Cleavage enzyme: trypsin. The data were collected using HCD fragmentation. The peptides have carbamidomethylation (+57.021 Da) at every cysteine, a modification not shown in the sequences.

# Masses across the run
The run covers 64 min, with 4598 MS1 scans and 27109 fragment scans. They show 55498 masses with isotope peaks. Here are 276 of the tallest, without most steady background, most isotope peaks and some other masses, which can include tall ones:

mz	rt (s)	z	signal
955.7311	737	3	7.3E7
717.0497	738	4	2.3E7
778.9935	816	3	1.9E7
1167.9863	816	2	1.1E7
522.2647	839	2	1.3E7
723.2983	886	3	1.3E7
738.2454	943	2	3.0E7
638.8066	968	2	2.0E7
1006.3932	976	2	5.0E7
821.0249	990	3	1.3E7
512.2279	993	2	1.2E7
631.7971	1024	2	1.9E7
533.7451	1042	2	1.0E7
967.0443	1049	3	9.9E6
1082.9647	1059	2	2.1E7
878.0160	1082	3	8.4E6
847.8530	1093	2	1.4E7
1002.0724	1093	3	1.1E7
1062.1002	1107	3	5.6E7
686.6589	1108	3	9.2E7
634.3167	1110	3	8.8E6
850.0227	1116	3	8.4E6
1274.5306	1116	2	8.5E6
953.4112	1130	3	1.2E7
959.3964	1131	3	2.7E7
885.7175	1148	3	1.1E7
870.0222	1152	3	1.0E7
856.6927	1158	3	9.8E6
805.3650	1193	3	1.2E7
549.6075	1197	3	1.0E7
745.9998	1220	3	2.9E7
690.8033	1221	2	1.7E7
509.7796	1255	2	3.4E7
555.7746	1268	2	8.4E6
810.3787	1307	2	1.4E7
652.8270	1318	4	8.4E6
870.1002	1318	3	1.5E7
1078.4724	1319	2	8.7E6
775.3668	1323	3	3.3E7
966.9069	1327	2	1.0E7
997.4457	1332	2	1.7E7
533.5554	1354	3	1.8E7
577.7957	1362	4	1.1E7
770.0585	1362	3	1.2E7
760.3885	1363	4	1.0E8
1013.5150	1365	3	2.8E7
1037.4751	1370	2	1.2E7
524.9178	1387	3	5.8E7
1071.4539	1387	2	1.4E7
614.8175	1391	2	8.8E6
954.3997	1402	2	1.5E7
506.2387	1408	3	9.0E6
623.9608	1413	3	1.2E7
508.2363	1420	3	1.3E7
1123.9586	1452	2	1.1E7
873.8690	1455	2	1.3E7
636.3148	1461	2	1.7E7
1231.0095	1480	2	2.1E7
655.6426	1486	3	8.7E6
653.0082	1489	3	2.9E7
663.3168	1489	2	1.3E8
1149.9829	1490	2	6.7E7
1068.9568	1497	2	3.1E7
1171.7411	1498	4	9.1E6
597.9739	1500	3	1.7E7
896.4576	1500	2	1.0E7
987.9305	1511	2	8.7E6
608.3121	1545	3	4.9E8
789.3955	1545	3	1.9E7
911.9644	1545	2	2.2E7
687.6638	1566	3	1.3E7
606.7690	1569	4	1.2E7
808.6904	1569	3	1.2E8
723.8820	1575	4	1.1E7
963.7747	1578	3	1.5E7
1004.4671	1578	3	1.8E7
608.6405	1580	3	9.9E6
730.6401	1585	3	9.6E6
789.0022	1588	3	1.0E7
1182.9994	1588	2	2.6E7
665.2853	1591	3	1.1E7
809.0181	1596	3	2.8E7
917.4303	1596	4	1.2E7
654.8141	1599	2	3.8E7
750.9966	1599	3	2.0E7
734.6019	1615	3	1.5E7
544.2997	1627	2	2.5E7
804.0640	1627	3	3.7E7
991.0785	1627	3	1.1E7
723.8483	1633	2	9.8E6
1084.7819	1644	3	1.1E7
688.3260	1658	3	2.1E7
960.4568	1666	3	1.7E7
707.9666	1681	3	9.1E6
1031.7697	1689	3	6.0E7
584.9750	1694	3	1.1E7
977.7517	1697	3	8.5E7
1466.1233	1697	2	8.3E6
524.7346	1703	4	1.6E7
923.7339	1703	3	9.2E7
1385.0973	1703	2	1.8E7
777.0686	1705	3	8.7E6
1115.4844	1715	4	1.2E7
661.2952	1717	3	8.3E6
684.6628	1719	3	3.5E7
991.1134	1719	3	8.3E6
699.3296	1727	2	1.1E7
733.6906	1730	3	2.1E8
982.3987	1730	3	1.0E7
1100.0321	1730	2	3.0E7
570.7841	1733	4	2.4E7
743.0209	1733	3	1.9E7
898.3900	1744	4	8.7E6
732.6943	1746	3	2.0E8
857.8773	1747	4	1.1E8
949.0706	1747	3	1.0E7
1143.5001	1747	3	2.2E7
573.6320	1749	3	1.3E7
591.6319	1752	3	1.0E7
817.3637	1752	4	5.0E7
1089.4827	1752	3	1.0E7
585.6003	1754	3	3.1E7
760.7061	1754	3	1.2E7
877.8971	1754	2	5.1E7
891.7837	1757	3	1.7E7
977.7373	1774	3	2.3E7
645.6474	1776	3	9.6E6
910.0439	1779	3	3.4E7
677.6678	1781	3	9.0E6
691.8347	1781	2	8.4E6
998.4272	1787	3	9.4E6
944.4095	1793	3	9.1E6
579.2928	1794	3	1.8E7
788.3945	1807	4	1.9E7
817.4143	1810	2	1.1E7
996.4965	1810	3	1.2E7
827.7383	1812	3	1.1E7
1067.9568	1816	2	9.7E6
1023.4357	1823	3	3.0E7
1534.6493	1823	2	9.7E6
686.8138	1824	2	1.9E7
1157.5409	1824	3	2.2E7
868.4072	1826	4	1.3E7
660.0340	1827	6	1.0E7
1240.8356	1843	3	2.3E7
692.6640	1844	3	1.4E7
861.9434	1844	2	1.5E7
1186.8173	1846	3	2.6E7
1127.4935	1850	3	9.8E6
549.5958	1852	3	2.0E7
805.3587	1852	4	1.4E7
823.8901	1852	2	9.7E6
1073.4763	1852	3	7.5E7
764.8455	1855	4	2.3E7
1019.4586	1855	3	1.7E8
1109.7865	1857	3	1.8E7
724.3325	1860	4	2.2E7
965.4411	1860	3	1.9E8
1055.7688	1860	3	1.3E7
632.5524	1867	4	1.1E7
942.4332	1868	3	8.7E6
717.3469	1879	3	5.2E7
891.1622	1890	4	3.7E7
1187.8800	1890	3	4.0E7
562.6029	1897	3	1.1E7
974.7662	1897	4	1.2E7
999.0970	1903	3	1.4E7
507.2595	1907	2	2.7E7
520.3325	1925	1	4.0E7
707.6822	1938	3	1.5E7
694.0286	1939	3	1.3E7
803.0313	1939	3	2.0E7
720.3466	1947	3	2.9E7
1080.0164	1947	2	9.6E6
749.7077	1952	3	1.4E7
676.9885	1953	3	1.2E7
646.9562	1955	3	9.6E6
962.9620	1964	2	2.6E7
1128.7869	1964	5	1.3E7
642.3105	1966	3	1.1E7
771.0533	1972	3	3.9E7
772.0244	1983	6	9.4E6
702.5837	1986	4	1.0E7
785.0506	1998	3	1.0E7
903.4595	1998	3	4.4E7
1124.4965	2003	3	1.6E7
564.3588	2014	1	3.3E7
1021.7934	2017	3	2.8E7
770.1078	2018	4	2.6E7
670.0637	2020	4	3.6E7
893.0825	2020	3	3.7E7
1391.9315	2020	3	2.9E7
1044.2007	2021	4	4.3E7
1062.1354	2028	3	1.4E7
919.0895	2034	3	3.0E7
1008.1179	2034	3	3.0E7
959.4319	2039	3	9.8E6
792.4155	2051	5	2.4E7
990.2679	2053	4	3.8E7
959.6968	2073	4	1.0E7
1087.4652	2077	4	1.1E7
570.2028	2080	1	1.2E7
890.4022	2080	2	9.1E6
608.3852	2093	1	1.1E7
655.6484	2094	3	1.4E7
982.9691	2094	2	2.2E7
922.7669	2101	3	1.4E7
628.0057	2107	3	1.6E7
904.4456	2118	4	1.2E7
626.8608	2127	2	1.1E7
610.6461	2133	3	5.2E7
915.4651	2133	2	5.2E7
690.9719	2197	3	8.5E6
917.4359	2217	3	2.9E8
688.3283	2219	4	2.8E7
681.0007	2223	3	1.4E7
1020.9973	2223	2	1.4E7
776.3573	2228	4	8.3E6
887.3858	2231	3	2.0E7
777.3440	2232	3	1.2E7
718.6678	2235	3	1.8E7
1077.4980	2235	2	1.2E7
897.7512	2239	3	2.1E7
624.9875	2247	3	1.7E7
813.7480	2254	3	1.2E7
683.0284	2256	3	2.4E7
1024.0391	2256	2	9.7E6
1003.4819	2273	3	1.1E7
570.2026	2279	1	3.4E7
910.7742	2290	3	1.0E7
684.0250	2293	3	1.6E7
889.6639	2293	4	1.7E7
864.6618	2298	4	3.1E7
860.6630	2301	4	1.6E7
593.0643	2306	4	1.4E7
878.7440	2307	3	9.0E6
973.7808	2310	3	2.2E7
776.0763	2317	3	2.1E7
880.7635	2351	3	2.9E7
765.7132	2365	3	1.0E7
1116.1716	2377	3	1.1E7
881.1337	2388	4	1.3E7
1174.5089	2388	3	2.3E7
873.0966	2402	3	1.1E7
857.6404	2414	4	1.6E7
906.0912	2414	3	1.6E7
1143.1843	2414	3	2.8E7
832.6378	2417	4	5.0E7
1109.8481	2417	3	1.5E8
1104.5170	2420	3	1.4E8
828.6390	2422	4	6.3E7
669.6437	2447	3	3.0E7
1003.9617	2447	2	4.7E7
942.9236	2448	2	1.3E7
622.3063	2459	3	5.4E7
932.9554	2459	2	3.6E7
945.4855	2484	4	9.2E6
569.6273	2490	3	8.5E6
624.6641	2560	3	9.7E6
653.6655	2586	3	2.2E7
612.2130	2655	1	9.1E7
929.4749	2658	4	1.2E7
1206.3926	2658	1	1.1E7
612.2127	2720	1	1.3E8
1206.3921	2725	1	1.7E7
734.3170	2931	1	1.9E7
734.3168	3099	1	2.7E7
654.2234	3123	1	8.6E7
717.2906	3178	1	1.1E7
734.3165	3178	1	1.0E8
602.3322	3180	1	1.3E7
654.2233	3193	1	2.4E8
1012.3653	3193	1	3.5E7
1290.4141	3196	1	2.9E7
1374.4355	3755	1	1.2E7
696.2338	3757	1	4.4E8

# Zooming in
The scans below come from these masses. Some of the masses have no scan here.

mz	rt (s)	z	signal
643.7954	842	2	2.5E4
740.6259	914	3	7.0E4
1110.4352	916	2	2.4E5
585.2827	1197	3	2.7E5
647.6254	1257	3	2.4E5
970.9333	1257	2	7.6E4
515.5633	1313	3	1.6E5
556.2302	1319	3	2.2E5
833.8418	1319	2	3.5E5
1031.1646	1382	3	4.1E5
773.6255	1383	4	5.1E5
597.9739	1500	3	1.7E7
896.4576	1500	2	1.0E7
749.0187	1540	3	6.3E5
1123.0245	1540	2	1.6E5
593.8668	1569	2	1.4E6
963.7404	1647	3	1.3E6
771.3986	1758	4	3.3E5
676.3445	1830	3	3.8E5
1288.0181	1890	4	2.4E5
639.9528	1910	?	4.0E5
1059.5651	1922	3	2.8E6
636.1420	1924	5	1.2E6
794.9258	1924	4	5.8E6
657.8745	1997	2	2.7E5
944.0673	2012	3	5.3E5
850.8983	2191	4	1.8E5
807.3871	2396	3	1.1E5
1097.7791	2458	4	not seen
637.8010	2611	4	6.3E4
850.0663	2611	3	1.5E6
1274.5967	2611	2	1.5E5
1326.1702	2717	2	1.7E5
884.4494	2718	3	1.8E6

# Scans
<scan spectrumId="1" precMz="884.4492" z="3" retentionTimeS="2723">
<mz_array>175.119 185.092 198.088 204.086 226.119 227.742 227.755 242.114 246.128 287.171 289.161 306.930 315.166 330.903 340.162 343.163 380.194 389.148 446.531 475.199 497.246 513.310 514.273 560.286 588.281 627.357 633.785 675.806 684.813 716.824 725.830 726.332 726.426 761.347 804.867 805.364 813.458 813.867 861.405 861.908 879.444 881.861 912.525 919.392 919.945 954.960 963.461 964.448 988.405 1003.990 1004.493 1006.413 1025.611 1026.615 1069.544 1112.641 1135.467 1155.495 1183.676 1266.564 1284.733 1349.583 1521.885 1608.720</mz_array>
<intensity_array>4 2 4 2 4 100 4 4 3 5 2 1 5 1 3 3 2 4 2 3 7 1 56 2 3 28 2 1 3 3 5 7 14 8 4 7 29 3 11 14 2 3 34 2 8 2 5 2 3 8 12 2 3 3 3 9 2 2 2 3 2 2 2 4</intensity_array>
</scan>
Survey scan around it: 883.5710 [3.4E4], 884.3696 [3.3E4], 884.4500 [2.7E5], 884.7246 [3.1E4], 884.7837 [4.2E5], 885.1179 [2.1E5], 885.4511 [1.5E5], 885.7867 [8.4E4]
Peak assignments: {"175.119": "y1", "289.161": "y2", "514.273": "y4", "627.357": "y5", "726.426": "y6", "813.458": "y7", "912.525": "y8", "1025.611": "y9", "513.310": "y9^2", "1112.641": "y10", "1183.676": "y11", "1284.733": "y12", "315.166": "b4", "475.199": "b5", "588.281": "b6", "1006.413": "b10", "1266.564": "b12", "497.246": "y4-17", "198.088": "b3-18", "988.405": "b10-18", "1135.467": "b11-18", "1608.720": "b16-18", "287.171": "a4", "560.286": "a6", "226.119": "PQ internal", "340.162": "PQN internal", "389.148": "CID internal", "1026.615": "y9 M+1"}
Possible sequences:
1. ASGVCIDSESFLTTASIVSVLPQNR: near certain

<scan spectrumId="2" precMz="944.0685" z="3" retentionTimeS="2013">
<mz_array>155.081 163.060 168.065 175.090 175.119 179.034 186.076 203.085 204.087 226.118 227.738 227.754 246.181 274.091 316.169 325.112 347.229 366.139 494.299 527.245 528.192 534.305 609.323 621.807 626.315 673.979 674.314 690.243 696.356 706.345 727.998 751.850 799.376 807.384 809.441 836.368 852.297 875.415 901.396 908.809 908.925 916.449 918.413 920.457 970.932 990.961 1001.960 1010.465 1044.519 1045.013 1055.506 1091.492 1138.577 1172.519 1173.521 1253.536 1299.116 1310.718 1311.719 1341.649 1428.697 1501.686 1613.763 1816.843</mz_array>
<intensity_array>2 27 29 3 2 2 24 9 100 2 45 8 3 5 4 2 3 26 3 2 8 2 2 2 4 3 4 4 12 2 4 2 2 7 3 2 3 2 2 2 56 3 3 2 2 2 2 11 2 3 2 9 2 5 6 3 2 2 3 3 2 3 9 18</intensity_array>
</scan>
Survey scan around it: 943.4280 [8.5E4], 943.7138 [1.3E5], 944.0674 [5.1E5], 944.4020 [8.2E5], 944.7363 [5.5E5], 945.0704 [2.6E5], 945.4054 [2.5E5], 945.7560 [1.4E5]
Peak assignments: {"246.181": "y2", "347.229": "y3", "494.299": "y4", "609.323": "y5", "696.356": "y6", "809.441": "y7", "1138.577": "y10", "706.345": "y12^2", "203.085": "b2", "316.169": "b3", "918.413": "b8", "901.396": "b8-17", "175.090": "a2", "168.065": "oxonium HexNAc-2H2O", "186.076": "oxonium HexNAc-H2O", "204.087": "oxonium HexNAc", "366.139": "oxonium HexHexNAc", "528.192": "oxonium Hex2HexNAc", "673.979": "Y2^3", "727.998": "Y3^3", "807.384": "Y0^2", "908.925": "Y1^2", "1010.465": "Y2^2", "1091.492": "Y3^2", "1172.519": "Y4^2", "1253.536": "Y5^2", "1613.763": "Y0", "1816.843": "Y1", "674.314": "Y2^3 M+1"}
Possible sequences:
1. MALCTNNISDFTVK carrying about 1216 Da of N-glycan of unsettled composition: very likely

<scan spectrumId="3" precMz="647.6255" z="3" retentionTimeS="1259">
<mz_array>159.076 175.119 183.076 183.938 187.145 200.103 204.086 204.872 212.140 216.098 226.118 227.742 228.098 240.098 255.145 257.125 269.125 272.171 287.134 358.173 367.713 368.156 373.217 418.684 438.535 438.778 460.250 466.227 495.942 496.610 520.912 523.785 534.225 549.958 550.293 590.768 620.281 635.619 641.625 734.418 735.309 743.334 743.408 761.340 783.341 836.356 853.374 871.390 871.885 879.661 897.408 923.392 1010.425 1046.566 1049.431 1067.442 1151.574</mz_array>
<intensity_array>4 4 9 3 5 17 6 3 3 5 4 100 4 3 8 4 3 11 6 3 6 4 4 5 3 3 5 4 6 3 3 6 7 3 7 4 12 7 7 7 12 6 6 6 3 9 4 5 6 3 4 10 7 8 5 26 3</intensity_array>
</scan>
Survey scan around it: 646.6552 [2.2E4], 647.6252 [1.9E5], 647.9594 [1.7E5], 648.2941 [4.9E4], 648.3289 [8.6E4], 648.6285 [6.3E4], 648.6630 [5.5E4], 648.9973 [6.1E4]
Peak assignments: {"175.119": "y1", "272.171": "y2", "373.217": "y3", "460.250": "y4", "620.281": "y5", "735.309": "y6", "368.156": "y6^2", "836.356": "y7", "418.684": "y7^2", "923.392": "y8", "1010.425": "y9", "1067.442": "y10", "534.225": "y10^2", "590.768": "y11^2", "871.390": "y17^2", "200.103": "b2", "287.134": "b3", "358.173": "b4", "761.340": "b8", "255.145": "y2-17", "1049.431": "y10-18", "783.341": "y15-18^2", "183.076": "b2-17", "269.125": "b3-18", "743.334": "b8-18", "641.625": "precursor-18^3", "159.076": "SA internal", "216.098": "QS internal", "871.885": "y17^2 M+1"}
Possible sequences:
1. AQSASSQTLGSSTDCSTPR: near certain

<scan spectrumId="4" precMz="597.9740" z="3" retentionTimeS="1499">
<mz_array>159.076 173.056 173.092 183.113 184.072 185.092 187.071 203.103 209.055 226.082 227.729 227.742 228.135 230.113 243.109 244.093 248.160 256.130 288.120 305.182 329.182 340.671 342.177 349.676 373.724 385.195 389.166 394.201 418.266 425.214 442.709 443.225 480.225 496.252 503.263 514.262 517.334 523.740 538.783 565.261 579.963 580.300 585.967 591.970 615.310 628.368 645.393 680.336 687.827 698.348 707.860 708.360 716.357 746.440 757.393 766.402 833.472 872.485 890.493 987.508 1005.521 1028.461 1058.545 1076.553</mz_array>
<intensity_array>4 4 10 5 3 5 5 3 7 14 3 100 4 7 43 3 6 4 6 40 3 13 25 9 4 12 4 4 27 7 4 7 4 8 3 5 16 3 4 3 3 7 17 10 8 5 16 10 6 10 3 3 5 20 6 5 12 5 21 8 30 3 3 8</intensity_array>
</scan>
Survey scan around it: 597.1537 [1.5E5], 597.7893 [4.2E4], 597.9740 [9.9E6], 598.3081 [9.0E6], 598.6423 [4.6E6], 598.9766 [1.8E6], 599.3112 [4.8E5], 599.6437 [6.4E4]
Peak assignments: {"248.160": "y2", "305.182": "y3", "418.266": "y4", "517.334": "y5", "645.393": "y6", "746.440": "y7", "373.724": "y7^2", "833.472": "y8", "890.493": "y9", "1005.521": "y10", "503.263": "y10^2", "1076.553": "y11", "538.783": "y11^2", "243.109": "b2", "342.177": "b3", "443.225": "b4", "514.262": "b5", "615.310": "b6", "716.357": "b7", "628.368": "y6-17", "872.485": "y9-18", "987.508": "y10-18", "1058.545": "y11-18", "580.300": "y12-18^2", "766.402": "y16-18^2", "226.082": "b2-17", "425.214": "b4-18", "496.252": "b5-18", "698.348": "b7-18", "1028.461": "b11-18", "591.970": "precursor-18^3", "159.076": "GT internal", "173.056": "DG internal", "173.092": "TA internal", "185.092": "TT-18 internal", "187.071": "AD internal", "203.103": "TT internal", "228.135": "QV internal", "230.113": "TQ internal", "244.093": "ADG internal", "288.120": "TAD internal", "329.182": "QVT internal", "389.166": "TTAD internal"}
Possible sequences:
1. NQVTATTADGSTQVIGTK: near certain

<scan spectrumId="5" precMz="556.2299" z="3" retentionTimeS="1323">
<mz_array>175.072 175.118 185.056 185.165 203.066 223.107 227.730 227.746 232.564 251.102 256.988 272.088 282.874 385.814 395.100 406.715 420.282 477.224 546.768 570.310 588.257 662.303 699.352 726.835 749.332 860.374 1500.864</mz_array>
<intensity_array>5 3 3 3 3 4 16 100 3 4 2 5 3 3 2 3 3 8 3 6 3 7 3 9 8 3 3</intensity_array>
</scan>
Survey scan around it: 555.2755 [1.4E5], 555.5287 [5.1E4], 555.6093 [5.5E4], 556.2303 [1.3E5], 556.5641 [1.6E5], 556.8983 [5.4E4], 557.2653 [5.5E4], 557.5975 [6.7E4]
Peak assignments: {"175.118": "y1", "477.224": "y4", "662.303": "y6", "749.332": "y7", "203.066": "b2", "588.257": "y5-17", "860.374": "y8-17", "185.056": "b2-18", "272.088": "b3-18", "175.072": "a2"}
Possible sequences:
1. DSSYSYSQSGQGMNR: very likely

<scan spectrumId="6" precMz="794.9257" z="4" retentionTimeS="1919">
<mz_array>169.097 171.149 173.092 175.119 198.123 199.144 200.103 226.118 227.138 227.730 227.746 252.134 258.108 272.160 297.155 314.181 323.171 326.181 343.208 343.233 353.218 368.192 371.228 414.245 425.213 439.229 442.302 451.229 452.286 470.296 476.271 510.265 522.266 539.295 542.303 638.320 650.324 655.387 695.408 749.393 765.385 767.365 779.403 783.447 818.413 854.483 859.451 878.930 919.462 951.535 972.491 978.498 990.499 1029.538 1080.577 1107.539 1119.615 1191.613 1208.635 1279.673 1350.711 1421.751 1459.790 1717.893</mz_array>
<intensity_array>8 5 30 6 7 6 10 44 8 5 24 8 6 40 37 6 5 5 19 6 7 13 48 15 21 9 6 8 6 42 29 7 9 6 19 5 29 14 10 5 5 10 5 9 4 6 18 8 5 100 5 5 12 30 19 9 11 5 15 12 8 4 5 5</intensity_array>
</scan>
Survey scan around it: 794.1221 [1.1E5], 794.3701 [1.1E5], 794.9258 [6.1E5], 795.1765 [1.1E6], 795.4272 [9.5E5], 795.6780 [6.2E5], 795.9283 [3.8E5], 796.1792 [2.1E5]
Peak assignments: {"175.119": "y1", "343.208": "y3", "414.245": "y4", "542.303": "y5", "655.387": "y6", "783.447": "y7", "854.483": "y8", "951.535": "y9", "476.271": "y9^2", "1080.577": "y10", "1208.635": "y11", "1279.673": "y12", "1350.711": "y13", "1421.751": "y14", "1717.893": "y17", "859.451": "y17^2", "1029.538": "y21^2", "173.092": "b2", "272.160": "b3", "371.228": "b4", "470.296": "b5", "695.408": "b7", "1119.615": "b11", "1459.790": "b15", "326.181": "y3-17", "1191.613": "y11-17", "972.491": "y20-17^2", "353.218": "b4-18", "452.286": "b5-18", "343.233": "a4", "442.302": "a5", "169.097": "PA internal", "171.149": "VV-28 internal", "198.123": "PQ-28 internal", "199.144": "VV internal", "200.103": "QA internal", "226.118": "PQ internal", "258.108": "QE internal", "297.155": "PQA internal", "323.171": "PQP internal", "368.192": "AQPA internal", "425.213": "QPQA internal", "439.229": "PQAAA internal", "451.229": "PQPQ internal", "510.265": "PQAAAA internal", "522.266": "PQPQA internal", "650.324": "PQPQAQ internal"}
Possible sequences:
1. TAVVVPQPQAQPATAPQAAAAQEPAQIQAPAR: near certain

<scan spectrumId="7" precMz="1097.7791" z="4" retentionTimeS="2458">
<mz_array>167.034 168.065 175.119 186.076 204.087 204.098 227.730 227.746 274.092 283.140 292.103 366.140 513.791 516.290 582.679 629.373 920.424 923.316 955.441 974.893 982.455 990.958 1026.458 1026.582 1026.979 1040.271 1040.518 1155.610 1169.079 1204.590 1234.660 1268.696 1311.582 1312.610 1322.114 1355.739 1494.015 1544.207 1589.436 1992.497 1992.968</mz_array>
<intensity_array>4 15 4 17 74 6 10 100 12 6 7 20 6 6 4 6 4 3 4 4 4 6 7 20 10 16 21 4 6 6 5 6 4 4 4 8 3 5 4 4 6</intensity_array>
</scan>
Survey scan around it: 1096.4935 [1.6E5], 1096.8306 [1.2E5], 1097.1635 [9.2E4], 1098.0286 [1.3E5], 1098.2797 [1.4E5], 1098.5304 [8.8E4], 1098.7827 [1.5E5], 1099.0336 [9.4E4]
Peak assignments: {"175.119": "y1", "516.290": "y5", "629.373": "y6", "1026.582": "y10", "513.791": "y10^2", "1155.610": "y11", "1268.696": "y12", "1355.739": "y13", "1169.079": "y22^2", "1204.590": "y23^2", "955.441": "b16^2", "990.958": "b17^2", "982.455": "b17-17^2", "283.140": "PAN internal"}
Possible sequences:
1. SYVFYLHQQEQETQGAAAPANPEMDNLSLEPNSVLGQVGR: very likely

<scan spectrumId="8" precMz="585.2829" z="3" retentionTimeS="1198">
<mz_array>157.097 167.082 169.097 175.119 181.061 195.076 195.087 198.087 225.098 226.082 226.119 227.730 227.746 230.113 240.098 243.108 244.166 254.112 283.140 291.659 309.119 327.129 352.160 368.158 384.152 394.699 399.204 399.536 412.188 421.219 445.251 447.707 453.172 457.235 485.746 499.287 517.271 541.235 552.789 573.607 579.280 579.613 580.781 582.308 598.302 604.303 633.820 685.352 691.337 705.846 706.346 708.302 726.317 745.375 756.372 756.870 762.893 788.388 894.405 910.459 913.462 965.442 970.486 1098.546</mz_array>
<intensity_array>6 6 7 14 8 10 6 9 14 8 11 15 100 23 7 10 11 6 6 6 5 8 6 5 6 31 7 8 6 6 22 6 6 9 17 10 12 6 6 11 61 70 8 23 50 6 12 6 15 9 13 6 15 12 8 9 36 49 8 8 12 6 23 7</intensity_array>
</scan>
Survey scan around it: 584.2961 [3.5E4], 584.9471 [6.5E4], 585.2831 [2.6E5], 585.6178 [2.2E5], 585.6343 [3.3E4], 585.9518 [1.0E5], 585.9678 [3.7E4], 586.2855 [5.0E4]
Peak assignments: {"175.119": "y1", "445.251": "y4", "582.308": "y5", "291.659": "y5^2", "745.375": "y6", "913.462": "y8", "457.235": "y8^2", "970.486": "y9", "485.746": "y9^2", "1098.546": "y10", "598.302": "y11^2", "633.820": "y12^2", "705.846": "y14^2", "756.372": "y15^2", "243.108": "b2", "225.098": "b2-18", "226.082": "b2-17", "327.129": "b3-17", "384.152": "b4-17", "541.235": "b6-18", "579.280": "precursor-18^3", "579.613": "precursor-17^3", "157.097": "GV internal", "169.097": "AP internal", "195.087": "HG internal", "226.119": "PQ internal", "283.140": "PQG internal", "706.346": "y14^2 M+1", "756.870": "y15^2 M+1"}
Possible sequences:
1. QNTGSAPQGPAYHGVNR: near certain

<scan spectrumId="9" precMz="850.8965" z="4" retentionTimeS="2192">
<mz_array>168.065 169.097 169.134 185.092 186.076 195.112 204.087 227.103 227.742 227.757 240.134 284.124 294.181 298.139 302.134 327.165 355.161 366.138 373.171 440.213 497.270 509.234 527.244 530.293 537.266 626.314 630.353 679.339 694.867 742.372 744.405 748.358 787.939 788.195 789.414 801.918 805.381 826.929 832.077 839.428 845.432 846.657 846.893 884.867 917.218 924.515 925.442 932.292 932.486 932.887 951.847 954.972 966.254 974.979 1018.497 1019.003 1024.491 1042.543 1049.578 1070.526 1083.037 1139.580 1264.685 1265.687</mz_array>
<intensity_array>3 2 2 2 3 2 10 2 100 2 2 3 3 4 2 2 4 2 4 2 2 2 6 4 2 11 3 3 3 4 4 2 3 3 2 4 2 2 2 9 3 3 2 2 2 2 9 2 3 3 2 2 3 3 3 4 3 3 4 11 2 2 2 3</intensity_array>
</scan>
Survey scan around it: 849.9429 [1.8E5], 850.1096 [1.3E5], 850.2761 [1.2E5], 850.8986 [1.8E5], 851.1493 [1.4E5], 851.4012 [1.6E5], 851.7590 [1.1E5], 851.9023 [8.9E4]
Peak assignments: {"530.293": "y9^2", "630.353": "y11^2", "694.867": "y12^2", "744.405": "y13^2", "801.918": "y14^2", "845.432": "y15^2", "925.442": "y16^2", "974.979": "y17^2", "1018.497": "y18^2", "679.339": "y18^3", "1042.543": "y9-17", "1019.003": "y18^2 M+1"}
Possible sequences:
1. GSDASDFDISEIQSVCSDVETVPQTHRPAPR: very likely

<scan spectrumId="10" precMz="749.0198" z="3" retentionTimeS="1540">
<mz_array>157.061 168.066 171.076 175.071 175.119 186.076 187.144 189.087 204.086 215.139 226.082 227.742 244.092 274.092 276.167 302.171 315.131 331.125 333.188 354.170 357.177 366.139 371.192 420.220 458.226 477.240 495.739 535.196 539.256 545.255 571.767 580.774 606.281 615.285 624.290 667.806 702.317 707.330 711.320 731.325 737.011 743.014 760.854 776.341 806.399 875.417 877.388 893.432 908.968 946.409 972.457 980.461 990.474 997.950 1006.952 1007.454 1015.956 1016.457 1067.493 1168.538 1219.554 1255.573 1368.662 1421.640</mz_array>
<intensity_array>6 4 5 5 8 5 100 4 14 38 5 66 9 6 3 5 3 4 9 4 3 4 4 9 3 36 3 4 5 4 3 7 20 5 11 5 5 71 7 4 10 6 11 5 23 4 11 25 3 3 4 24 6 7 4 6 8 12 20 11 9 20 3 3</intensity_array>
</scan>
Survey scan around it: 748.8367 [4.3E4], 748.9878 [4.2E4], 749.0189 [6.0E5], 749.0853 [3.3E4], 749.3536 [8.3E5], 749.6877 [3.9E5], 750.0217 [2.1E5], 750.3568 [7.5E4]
Peak assignments: {"175.119": "y1", "276.167": "y2", "333.188": "y3", "420.220": "y4", "477.240": "y5", "606.281": "y6", "707.330": "y7", "354.170": "y7^2", "806.399": "y8", "893.432": "y9", "980.461": "y10", "1067.493": "y11", "1168.538": "y12", "1255.573": "y13", "1368.662": "y14", "1015.956": "y21^2", "215.139": "b2", "302.171": "b3", "877.388": "b9", "990.474": "b10", "875.417": "y9-18", "1006.952": "y21-18^2", "1007.454": "y21-17^2", "371.192": "b4-18", "458.226": "b5-18", "545.255": "b6-18", "731.325": "b8-18", "1421.640": "b15-18", "187.144": "a2", "743.014": "precursor-18^3", "157.061": "SS-18 internal", "171.076": "ST-18 internal", "175.071": "SS internal", "189.087": "ST internal", "244.092": "DQ internal", "315.131": "ADQ internal", "331.125": "EGSG internal", "357.177": "DQL internal", "1016.457": "y21^2 M+1"}
Possible sequences:
1. TISSSSADQLSTSSSVTEGSGTR: near certain

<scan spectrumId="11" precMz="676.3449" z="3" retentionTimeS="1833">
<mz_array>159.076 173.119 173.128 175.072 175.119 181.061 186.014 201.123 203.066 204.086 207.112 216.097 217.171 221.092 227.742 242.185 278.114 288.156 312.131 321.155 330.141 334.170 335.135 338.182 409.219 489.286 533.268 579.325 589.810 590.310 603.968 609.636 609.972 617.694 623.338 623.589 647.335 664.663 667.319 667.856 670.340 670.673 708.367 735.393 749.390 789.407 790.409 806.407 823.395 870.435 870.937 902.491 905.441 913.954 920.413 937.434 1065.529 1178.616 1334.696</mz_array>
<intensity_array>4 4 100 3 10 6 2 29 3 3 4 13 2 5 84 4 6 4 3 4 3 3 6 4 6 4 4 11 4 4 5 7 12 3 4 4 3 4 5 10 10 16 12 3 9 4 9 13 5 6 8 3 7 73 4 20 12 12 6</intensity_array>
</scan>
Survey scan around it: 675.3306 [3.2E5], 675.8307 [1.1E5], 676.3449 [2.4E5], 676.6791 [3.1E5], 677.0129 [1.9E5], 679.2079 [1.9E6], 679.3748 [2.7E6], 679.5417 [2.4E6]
Peak assignments: {"175.119": "y1", "338.182": "y2", "409.219": "y3", "579.325": "y5", "708.367": "y6", "823.395": "y7", "937.434": "y8", "1065.529": "y9", "533.268": "y9^2", "1178.616": "y10", "589.810": "y10^2", "1334.696": "y12", "667.856": "y12^2", "749.390": "y13^2", "806.407": "y14^2", "870.435": "y15^2", "913.954": "y16^2", "609.636": "y16^3", "647.335": "y17^3", "201.123": "b2", "288.156": "b3", "321.155": "y2-17", "920.413": "y8-17", "905.441": "y16-17^2", "173.128": "a2", "670.340": "precursor-18^3", "670.673": "precursor-17^3", "216.097": "SQ internal", "221.092": "YG internal", "242.185": "LK internal", "278.114": "NY internal", "312.131": "SQN-18 internal", "330.141": "SQN internal", "335.135": "NYG internal", "590.310": "y10^2 M+1", "609.972": "y16^3 M+1", "870.937": "y15^2 M+1"}
Possible sequences:
1. SLSQNYGVLKNDEGIAYR: near certain

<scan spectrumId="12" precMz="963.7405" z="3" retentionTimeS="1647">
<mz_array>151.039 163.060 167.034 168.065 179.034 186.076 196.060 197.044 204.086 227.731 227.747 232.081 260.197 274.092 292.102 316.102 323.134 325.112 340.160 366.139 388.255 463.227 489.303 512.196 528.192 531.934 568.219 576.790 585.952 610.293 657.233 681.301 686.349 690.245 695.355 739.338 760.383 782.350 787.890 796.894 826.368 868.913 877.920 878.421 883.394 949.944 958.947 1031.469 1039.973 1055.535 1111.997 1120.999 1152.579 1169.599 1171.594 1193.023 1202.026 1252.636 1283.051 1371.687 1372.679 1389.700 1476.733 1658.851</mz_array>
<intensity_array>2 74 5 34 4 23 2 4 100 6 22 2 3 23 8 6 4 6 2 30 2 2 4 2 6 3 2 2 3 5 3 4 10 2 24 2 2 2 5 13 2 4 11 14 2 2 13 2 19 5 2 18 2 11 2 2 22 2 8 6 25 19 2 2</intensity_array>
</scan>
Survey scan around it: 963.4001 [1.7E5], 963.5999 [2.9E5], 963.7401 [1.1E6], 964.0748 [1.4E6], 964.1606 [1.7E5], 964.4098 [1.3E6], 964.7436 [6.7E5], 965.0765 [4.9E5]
Peak assignments: none
Possible sequences: no reliable match

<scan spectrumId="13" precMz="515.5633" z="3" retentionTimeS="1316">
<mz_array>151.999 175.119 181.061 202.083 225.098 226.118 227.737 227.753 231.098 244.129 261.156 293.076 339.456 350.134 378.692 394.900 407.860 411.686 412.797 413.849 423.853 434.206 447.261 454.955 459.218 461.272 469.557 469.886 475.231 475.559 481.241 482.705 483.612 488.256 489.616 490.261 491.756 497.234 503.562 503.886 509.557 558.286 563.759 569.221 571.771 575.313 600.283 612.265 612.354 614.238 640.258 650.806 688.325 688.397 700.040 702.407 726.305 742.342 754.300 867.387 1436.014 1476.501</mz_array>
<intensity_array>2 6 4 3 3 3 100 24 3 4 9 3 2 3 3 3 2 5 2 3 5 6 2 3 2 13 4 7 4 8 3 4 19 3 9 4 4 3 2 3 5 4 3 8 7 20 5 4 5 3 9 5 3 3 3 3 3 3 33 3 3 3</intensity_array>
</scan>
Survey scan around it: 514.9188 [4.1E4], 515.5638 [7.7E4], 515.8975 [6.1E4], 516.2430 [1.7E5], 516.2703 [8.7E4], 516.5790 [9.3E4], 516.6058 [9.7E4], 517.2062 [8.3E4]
Peak assignments: {"175.119": "y1", "490.261": "y4", "491.756": "y8^2", "571.771": "y9^2", "600.283": "y10^2", "650.806": "y11^2", "434.206": "y11^3", "509.557": "precursor-18^3"}
Possible sequences:
1. EDTGCNLQHISDR: very likely

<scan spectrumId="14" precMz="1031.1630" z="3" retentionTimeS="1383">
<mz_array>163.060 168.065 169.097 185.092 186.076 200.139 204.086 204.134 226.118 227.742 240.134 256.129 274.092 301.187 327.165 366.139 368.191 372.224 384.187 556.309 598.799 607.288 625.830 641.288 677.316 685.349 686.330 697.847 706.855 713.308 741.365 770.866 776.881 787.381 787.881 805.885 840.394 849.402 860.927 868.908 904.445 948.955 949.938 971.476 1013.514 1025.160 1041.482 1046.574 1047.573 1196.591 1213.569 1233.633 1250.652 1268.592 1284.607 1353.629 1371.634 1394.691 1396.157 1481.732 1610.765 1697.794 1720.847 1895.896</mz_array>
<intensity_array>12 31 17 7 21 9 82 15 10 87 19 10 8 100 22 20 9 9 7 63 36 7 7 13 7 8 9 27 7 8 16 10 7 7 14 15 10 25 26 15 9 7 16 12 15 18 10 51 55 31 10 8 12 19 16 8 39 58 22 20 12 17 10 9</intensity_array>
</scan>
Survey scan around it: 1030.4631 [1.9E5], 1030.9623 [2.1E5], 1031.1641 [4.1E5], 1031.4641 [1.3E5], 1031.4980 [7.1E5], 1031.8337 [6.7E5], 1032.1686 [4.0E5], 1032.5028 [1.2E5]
Peak assignments: {"204.134": "y2", "301.187": "y3", "372.224": "y4", "556.309": "y6", "685.349": "y7", "971.476": "y10", "1196.591": "y12", "598.799": "y12^2", "1394.691": "y14", "697.847": "y14^2", "1481.732": "y15", "741.365": "y15^2", "776.881": "y16^2", "1720.847": "y18", "860.927": "y18^2", "904.445": "y19^2", "200.139": "b2", "1041.482": "b10", "1213.569": "b12", "607.288": "b12^2", "1284.607": "b13", "1371.634": "b14", "1610.765": "b17", "805.885": "b17^2", "1697.794": "b18", "849.402": "b18^2", "1895.896": "b20", "1268.592": "b26^2", "1396.157": "b29^2", "1353.629": "b14-18", "677.316": "b14-18^2", "840.394": "b18-18^2", "1025.160": "precursor-18^3", "169.097": "PA internal", "185.092": "SP internal", "226.118": "PQ internal", "240.134": "PAA internal", "256.129": "ASP internal", "327.165": "TPQ internal", "368.191": "PAAQ internal", "384.187": "PQSA internal", "641.288": "PQSAQE internal"}
Possible sequences:
1. AKPAAQSEEETAASPAASPTPQSAQEPSAPGK: very likely

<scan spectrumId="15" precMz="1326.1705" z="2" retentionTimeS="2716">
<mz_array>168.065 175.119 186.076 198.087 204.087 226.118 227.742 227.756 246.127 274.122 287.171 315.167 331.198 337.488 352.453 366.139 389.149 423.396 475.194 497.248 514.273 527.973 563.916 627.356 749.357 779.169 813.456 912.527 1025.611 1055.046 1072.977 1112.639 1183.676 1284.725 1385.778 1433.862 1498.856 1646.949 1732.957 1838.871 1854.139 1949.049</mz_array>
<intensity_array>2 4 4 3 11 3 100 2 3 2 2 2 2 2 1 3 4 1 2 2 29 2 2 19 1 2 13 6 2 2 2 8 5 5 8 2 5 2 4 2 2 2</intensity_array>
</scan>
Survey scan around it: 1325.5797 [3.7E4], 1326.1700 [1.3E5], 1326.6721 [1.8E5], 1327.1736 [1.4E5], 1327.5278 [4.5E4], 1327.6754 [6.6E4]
Same neutral mass as scan 1, at another charge and at about the same time. The peaks in common include scan 1's y4, y5, y7, y8, y9, y10, y11 and y12.
Peak assignments: {"175.119": "y1", "514.273": "y4", "627.356": "y5", "813.456": "y7", "912.527": "y8", "1025.611": "y9", "1112.639": "y10", "1183.676": "y11", "1284.725": "y12", "1385.778": "y13", "1498.856": "y14", "1732.957": "y16", "315.167": "b4", "475.194": "b5", "1838.871": "b18", "497.248": "y4-17", "198.087": "b3-18", "287.171": "a4", "226.118": "PQ internal", "246.127": "CI-28 internal", "274.122": "CI internal", "389.149": "CID internal"}
Possible sequences:
1. ASGVCIDSESFLTTASIVSVLPQNR: near certain

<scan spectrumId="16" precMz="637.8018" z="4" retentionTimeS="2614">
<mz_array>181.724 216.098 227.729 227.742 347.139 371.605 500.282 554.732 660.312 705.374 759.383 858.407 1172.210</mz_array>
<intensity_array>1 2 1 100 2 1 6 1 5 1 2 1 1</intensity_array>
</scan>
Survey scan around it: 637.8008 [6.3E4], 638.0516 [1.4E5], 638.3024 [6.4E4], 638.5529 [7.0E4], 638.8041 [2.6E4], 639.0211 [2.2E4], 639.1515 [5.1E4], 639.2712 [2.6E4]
Peak assignments: {"500.282": "y4", "660.312": "y5", "759.383": "y6", "216.098": "b2", "347.139": "b3"}
Possible sequences:
1. SQMIYEIIDNSQGFYVCPVER: very likely

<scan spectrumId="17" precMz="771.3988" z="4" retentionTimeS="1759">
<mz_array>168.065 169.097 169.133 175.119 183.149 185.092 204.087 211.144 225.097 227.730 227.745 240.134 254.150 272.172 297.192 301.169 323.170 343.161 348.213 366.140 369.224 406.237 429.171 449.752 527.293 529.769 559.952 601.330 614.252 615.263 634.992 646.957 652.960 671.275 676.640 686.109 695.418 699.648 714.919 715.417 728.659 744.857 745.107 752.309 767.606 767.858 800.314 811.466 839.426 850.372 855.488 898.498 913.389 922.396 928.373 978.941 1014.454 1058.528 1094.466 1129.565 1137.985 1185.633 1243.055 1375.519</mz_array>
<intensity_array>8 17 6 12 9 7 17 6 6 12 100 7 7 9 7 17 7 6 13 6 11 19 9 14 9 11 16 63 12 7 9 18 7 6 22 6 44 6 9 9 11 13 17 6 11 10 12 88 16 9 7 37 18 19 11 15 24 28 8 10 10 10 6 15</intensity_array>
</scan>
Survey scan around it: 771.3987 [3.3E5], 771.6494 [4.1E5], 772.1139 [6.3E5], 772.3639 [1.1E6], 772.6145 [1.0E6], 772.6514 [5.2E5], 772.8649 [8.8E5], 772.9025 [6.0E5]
Peak assignments: {"175.119": "y1", "272.172": "y2", "369.224": "y3", "695.418": "y6", "348.213": "y6^2", "714.919": "y14^2", "855.488": "y17^2", "169.097": "b2", "343.161": "b4", "715.417": "y14^2 M+1"}
Possible sequences:
1. PASSPPSQSAS(ph)PAKPPSPGAPALQVPTKPPR: toss-up
2. PASSPPSQS(ph)ASPAKPPSPGAPALQVPTKPPR: long shot
3. PASSPPS(ph)QSASPAKPPSPGAPALQVPTKPPR: long shot
4. PASS(ph)PPSQSASPAKPPSPGAPALQVPTKPPR: long shot
The fragments leave the site open.

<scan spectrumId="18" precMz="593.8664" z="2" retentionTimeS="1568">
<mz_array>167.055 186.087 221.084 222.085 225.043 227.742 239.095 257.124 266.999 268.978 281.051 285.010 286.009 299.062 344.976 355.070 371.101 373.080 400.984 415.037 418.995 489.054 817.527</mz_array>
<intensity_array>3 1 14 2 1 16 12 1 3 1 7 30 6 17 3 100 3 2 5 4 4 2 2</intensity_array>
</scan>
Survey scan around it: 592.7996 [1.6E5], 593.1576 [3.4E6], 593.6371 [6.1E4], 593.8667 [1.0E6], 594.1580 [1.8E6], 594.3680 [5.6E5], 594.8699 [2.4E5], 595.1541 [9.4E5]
Peak assignments: {"186.087": "b2"}
Possible sequences:
1. NAVRALKSLSK: toss-up

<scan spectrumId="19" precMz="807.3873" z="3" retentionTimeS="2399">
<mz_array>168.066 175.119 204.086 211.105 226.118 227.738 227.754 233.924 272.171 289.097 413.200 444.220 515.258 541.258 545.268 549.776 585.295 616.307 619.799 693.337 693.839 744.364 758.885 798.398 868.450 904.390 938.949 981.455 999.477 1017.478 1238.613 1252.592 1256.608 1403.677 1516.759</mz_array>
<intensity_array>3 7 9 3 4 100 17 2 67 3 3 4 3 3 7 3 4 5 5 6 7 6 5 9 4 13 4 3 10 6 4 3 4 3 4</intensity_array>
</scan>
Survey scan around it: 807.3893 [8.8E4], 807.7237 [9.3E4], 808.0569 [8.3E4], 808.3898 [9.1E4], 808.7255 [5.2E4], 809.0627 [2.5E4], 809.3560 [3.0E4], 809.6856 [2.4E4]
Peak assignments: {"175.119": "y1", "272.171": "y2", "444.220": "y4", "545.268": "y5", "616.307": "y6", "744.364": "y7", "904.390": "y8", "1017.478": "y9", "413.200": "b4", "541.258": "b5", "798.398": "b8", "999.477": "b11", "1256.608": "b14", "1403.677": "b15", "1516.759": "b16", "981.455": "b11-18", "1238.613": "b14-18", "289.097": "CQ internal"}
Possible sequences:
1. TPVDQTGVSGGVASFICQATGDPR: near certain

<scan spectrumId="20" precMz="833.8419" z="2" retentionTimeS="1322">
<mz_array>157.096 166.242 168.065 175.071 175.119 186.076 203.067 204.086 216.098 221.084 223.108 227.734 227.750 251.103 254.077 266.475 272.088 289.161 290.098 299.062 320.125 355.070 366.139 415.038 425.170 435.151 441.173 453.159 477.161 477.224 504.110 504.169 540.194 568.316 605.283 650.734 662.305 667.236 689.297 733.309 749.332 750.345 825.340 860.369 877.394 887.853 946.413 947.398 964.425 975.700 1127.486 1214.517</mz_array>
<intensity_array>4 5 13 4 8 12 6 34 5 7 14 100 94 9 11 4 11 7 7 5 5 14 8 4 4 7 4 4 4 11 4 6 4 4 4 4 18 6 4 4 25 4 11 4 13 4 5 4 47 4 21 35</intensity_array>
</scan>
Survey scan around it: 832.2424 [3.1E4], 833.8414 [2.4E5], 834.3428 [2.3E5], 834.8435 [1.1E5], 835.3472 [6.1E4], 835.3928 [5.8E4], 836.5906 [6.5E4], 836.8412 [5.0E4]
The same neutral mass as scan 5, in a different charge state and at about the same time. Shared peaks include scan 5's b2, y1, y4, y6 and y7.
Peak assignments: {"175.119": "y1", "289.161": "y2", "477.224": "y4", "605.283": "y5", "662.305": "y6", "749.332": "y7", "877.394": "y8", "964.425": "y9", "1127.486": "y10", "1214.517": "y11", "689.297": "y12^2", "203.067": "b2", "290.098": "b3", "453.159": "b4", "540.194": "b5", "860.369": "y8-17", "946.413": "y9-18", "947.398": "y9-17", "272.088": "b3-18", "435.151": "b4-18", "175.071": "a2"}
Possible sequences:
1. DSSYSYSQSGQGMNR: near certain

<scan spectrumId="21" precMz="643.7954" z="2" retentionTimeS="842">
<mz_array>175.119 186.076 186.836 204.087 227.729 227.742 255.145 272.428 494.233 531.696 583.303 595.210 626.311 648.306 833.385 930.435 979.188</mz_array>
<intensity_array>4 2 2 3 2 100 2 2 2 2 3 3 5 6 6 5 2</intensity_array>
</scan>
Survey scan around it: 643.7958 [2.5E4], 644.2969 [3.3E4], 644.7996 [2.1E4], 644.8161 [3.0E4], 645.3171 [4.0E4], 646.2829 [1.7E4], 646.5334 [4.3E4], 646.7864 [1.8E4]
Peak assignments: {"175.119": "y1", "648.306": "y7", "833.385": "y10", "930.435": "y11", "494.233": "y12^2"}
Possible sequences:
1. GGAGGGPGGAGGGSSQR: very likely

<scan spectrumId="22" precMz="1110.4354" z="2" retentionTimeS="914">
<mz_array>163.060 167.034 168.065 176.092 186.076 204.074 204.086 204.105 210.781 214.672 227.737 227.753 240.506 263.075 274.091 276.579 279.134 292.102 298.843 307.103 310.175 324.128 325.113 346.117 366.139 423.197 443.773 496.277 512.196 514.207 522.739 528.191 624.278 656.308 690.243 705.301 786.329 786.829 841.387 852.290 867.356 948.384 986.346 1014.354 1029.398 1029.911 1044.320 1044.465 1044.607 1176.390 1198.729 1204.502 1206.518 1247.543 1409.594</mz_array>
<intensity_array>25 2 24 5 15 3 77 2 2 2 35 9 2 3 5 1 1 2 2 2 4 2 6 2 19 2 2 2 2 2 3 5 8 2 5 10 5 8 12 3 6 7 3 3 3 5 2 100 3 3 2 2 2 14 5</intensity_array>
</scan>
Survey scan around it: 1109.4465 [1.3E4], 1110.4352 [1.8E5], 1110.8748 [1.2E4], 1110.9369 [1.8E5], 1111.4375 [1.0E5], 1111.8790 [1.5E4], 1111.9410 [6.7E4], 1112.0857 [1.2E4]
Peak assignments: {"310.175": "y2", "496.277": "y4", "656.308": "y5", "346.117": "b3", "514.207": "b5-18", "168.065": "oxonium HexNAc-2H2O", "186.076": "oxonium HexNAc-H2O", "204.086": "oxonium HexNAc", "366.139": "oxonium HexHexNAc", "522.739": "Y1^2", "528.191": "oxonium Hex2HexNAc", "624.278": "Y2^2", "705.301": "Y3^2", "786.329": "Y4^2", "841.387": "Y0", "867.356": "Y5^2", "1044.465": "Y1", "1247.543": "Y2", "1409.594": "Y3", "786.829": "Y4^2 M+1"}
Possible sequences:
1. ANCSVYK plus an N-glycan near 1378 Da; its composition is open: very likely

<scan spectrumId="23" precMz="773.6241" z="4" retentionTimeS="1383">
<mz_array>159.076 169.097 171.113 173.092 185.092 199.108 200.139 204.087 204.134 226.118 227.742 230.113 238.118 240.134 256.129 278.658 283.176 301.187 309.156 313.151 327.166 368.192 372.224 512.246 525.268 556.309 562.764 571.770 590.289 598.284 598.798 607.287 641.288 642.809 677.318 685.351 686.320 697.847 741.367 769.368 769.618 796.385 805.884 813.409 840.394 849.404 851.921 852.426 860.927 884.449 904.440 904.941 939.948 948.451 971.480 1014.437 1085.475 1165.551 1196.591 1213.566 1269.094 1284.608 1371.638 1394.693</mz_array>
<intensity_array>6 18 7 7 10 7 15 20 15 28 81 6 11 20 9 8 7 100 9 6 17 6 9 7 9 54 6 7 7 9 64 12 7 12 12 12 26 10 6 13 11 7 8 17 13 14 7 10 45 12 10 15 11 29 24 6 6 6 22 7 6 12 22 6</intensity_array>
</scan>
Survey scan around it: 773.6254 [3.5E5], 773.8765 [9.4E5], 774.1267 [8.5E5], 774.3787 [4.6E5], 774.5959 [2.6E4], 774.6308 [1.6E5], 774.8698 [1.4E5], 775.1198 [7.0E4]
The same neutral mass as scan 14, in a different charge state and at about the same time. Shared peaks include scan 14's y10, y12, y12^2, y14, y14^2, y15^2, y18^2 and y19^2.
Peak assignments: {"204.134": "y2", "301.187": "y3", "372.224": "y4", "556.309": "y6", "278.658": "y6^2", "685.351": "y7", "813.409": "y8", "884.449": "y9", "971.480": "y10", "1196.591": "y12", "598.798": "y12^2", "1394.693": "y14", "697.847": "y14^2", "741.367": "y15^2", "860.927": "y18^2", "904.440": "y19^2", "200.139": "b2", "571.770": "b11^2", "1213.566": "b12", "607.287": "b12^2", "1284.608": "b13", "642.809": "b13^2", "1371.638": "b14", "686.320": "b14^2", "805.884": "b17^2", "849.404": "b18^2", "948.451": "b20^2", "283.176": "y3-18", "796.385": "y8-17", "590.289": "y12-17^2", "851.921": "y18-18^2", "512.246": "b10-18^2", "562.764": "b11-18^2", "598.284": "b12-18^2", "677.318": "b14-18^2", "840.394": "b18-18^2", "769.368": "precursor-17^4", "159.076": "AS internal", "169.097": "PA internal", "171.113": "PT-28 internal", "173.092": "TA internal", "185.092": "SP internal", "199.108": "PT internal", "226.118": "PQ internal", "230.113": "AAS internal", "238.118": "ASP-18 internal", "240.134": "PAA internal", "256.129": "ASP internal", "309.156": "TPQ-18 internal", "313.151": "PQS internal", "327.166": "TPQ internal", "368.192": "PAAQ internal", "525.268": "PAASPT internal", "641.288": "PQSAQE internal", "769.618": "precursor-17^4 M+1", "852.426": "y18-18^2 M+1", "904.941": "y19^2 M+1"}
Possible sequences:
1. AKPAAQSEEETAASPAASPTPQSAQEPSAPGK: near certain

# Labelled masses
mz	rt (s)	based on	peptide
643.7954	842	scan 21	GGAGGGPGGAGGGSSQR
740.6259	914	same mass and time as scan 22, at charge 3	ANCSVYK with an N-glycan of about 1378 Da, composition not settled
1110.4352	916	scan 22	ANCSVYK, glycosylated (about 1378 Da of glycan, composition uncertain)
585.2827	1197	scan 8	QNTGSAPQGPAYHGVNR
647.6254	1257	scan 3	AQSASSQTLGSSTDCSTPR
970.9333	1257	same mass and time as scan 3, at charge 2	AQSASSQTLGSSTDCSTPR
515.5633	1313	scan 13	EDTGCNLQHISDR
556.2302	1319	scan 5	DSSYSYSQSGQGMNR
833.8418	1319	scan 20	DSSYSYSQSGQGMNR
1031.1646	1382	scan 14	AKPAAQSEEETAASPAASPTPQSAQEPSAPGK
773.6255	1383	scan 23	AKPAAQSEEETAASPAASPTPQSAQEPSAPGK
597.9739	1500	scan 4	NQVTATTADGSTQVIGTK
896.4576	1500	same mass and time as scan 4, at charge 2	NQVTATTADGSTQVIGTK
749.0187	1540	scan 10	TISSSSADQLSTSSSVTEGSGTR
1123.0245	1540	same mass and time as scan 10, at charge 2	TISSSSADQLSTSSSVTEGSGTR
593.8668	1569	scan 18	NAVRALKSLSK (uncertain)
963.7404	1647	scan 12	unassigned
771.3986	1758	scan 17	PASSPPSQSAS(ph)PAKPPSPGAPALQVPTKPPR (only a guess)
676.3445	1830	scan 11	SLSQNYGVLKNDEGIAYR
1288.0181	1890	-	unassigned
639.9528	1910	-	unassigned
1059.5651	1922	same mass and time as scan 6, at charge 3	TAVVVPQPQAQPATAPQAAAAQEPAQIQAPAR
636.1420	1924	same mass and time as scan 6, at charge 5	TAVVVPQPQAQPATAPQAAAAQEPAQIQAPAR
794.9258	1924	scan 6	TAVVVPQPQAQPATAPQAAAAQEPAQIQAPAR
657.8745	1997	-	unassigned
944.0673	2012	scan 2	MALCTNNISDFTVK plus an N-glycan near 1216 Da; its composition is open
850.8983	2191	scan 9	GSDASDFDISEIQSVCSDVETVPQTHRPAPR
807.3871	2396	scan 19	TPVDQTGVSGGVASFICQATGDPR
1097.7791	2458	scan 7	SYVFYLHQQEQETQGAAAPANPEMDNLSLEPNSVLGQVGR
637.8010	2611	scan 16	SQMIYEIIDNSQGFYVCPVER
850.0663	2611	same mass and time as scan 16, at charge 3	SQMIYEIIDNSQGFYVCPVER
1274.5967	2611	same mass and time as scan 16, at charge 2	SQMIYEIIDNSQGFYVCPVER
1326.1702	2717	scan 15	ASGVCIDSESFLTTASIVSVLPQNR
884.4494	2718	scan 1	ASGVCIDSESFLTTASIVSVLPQNR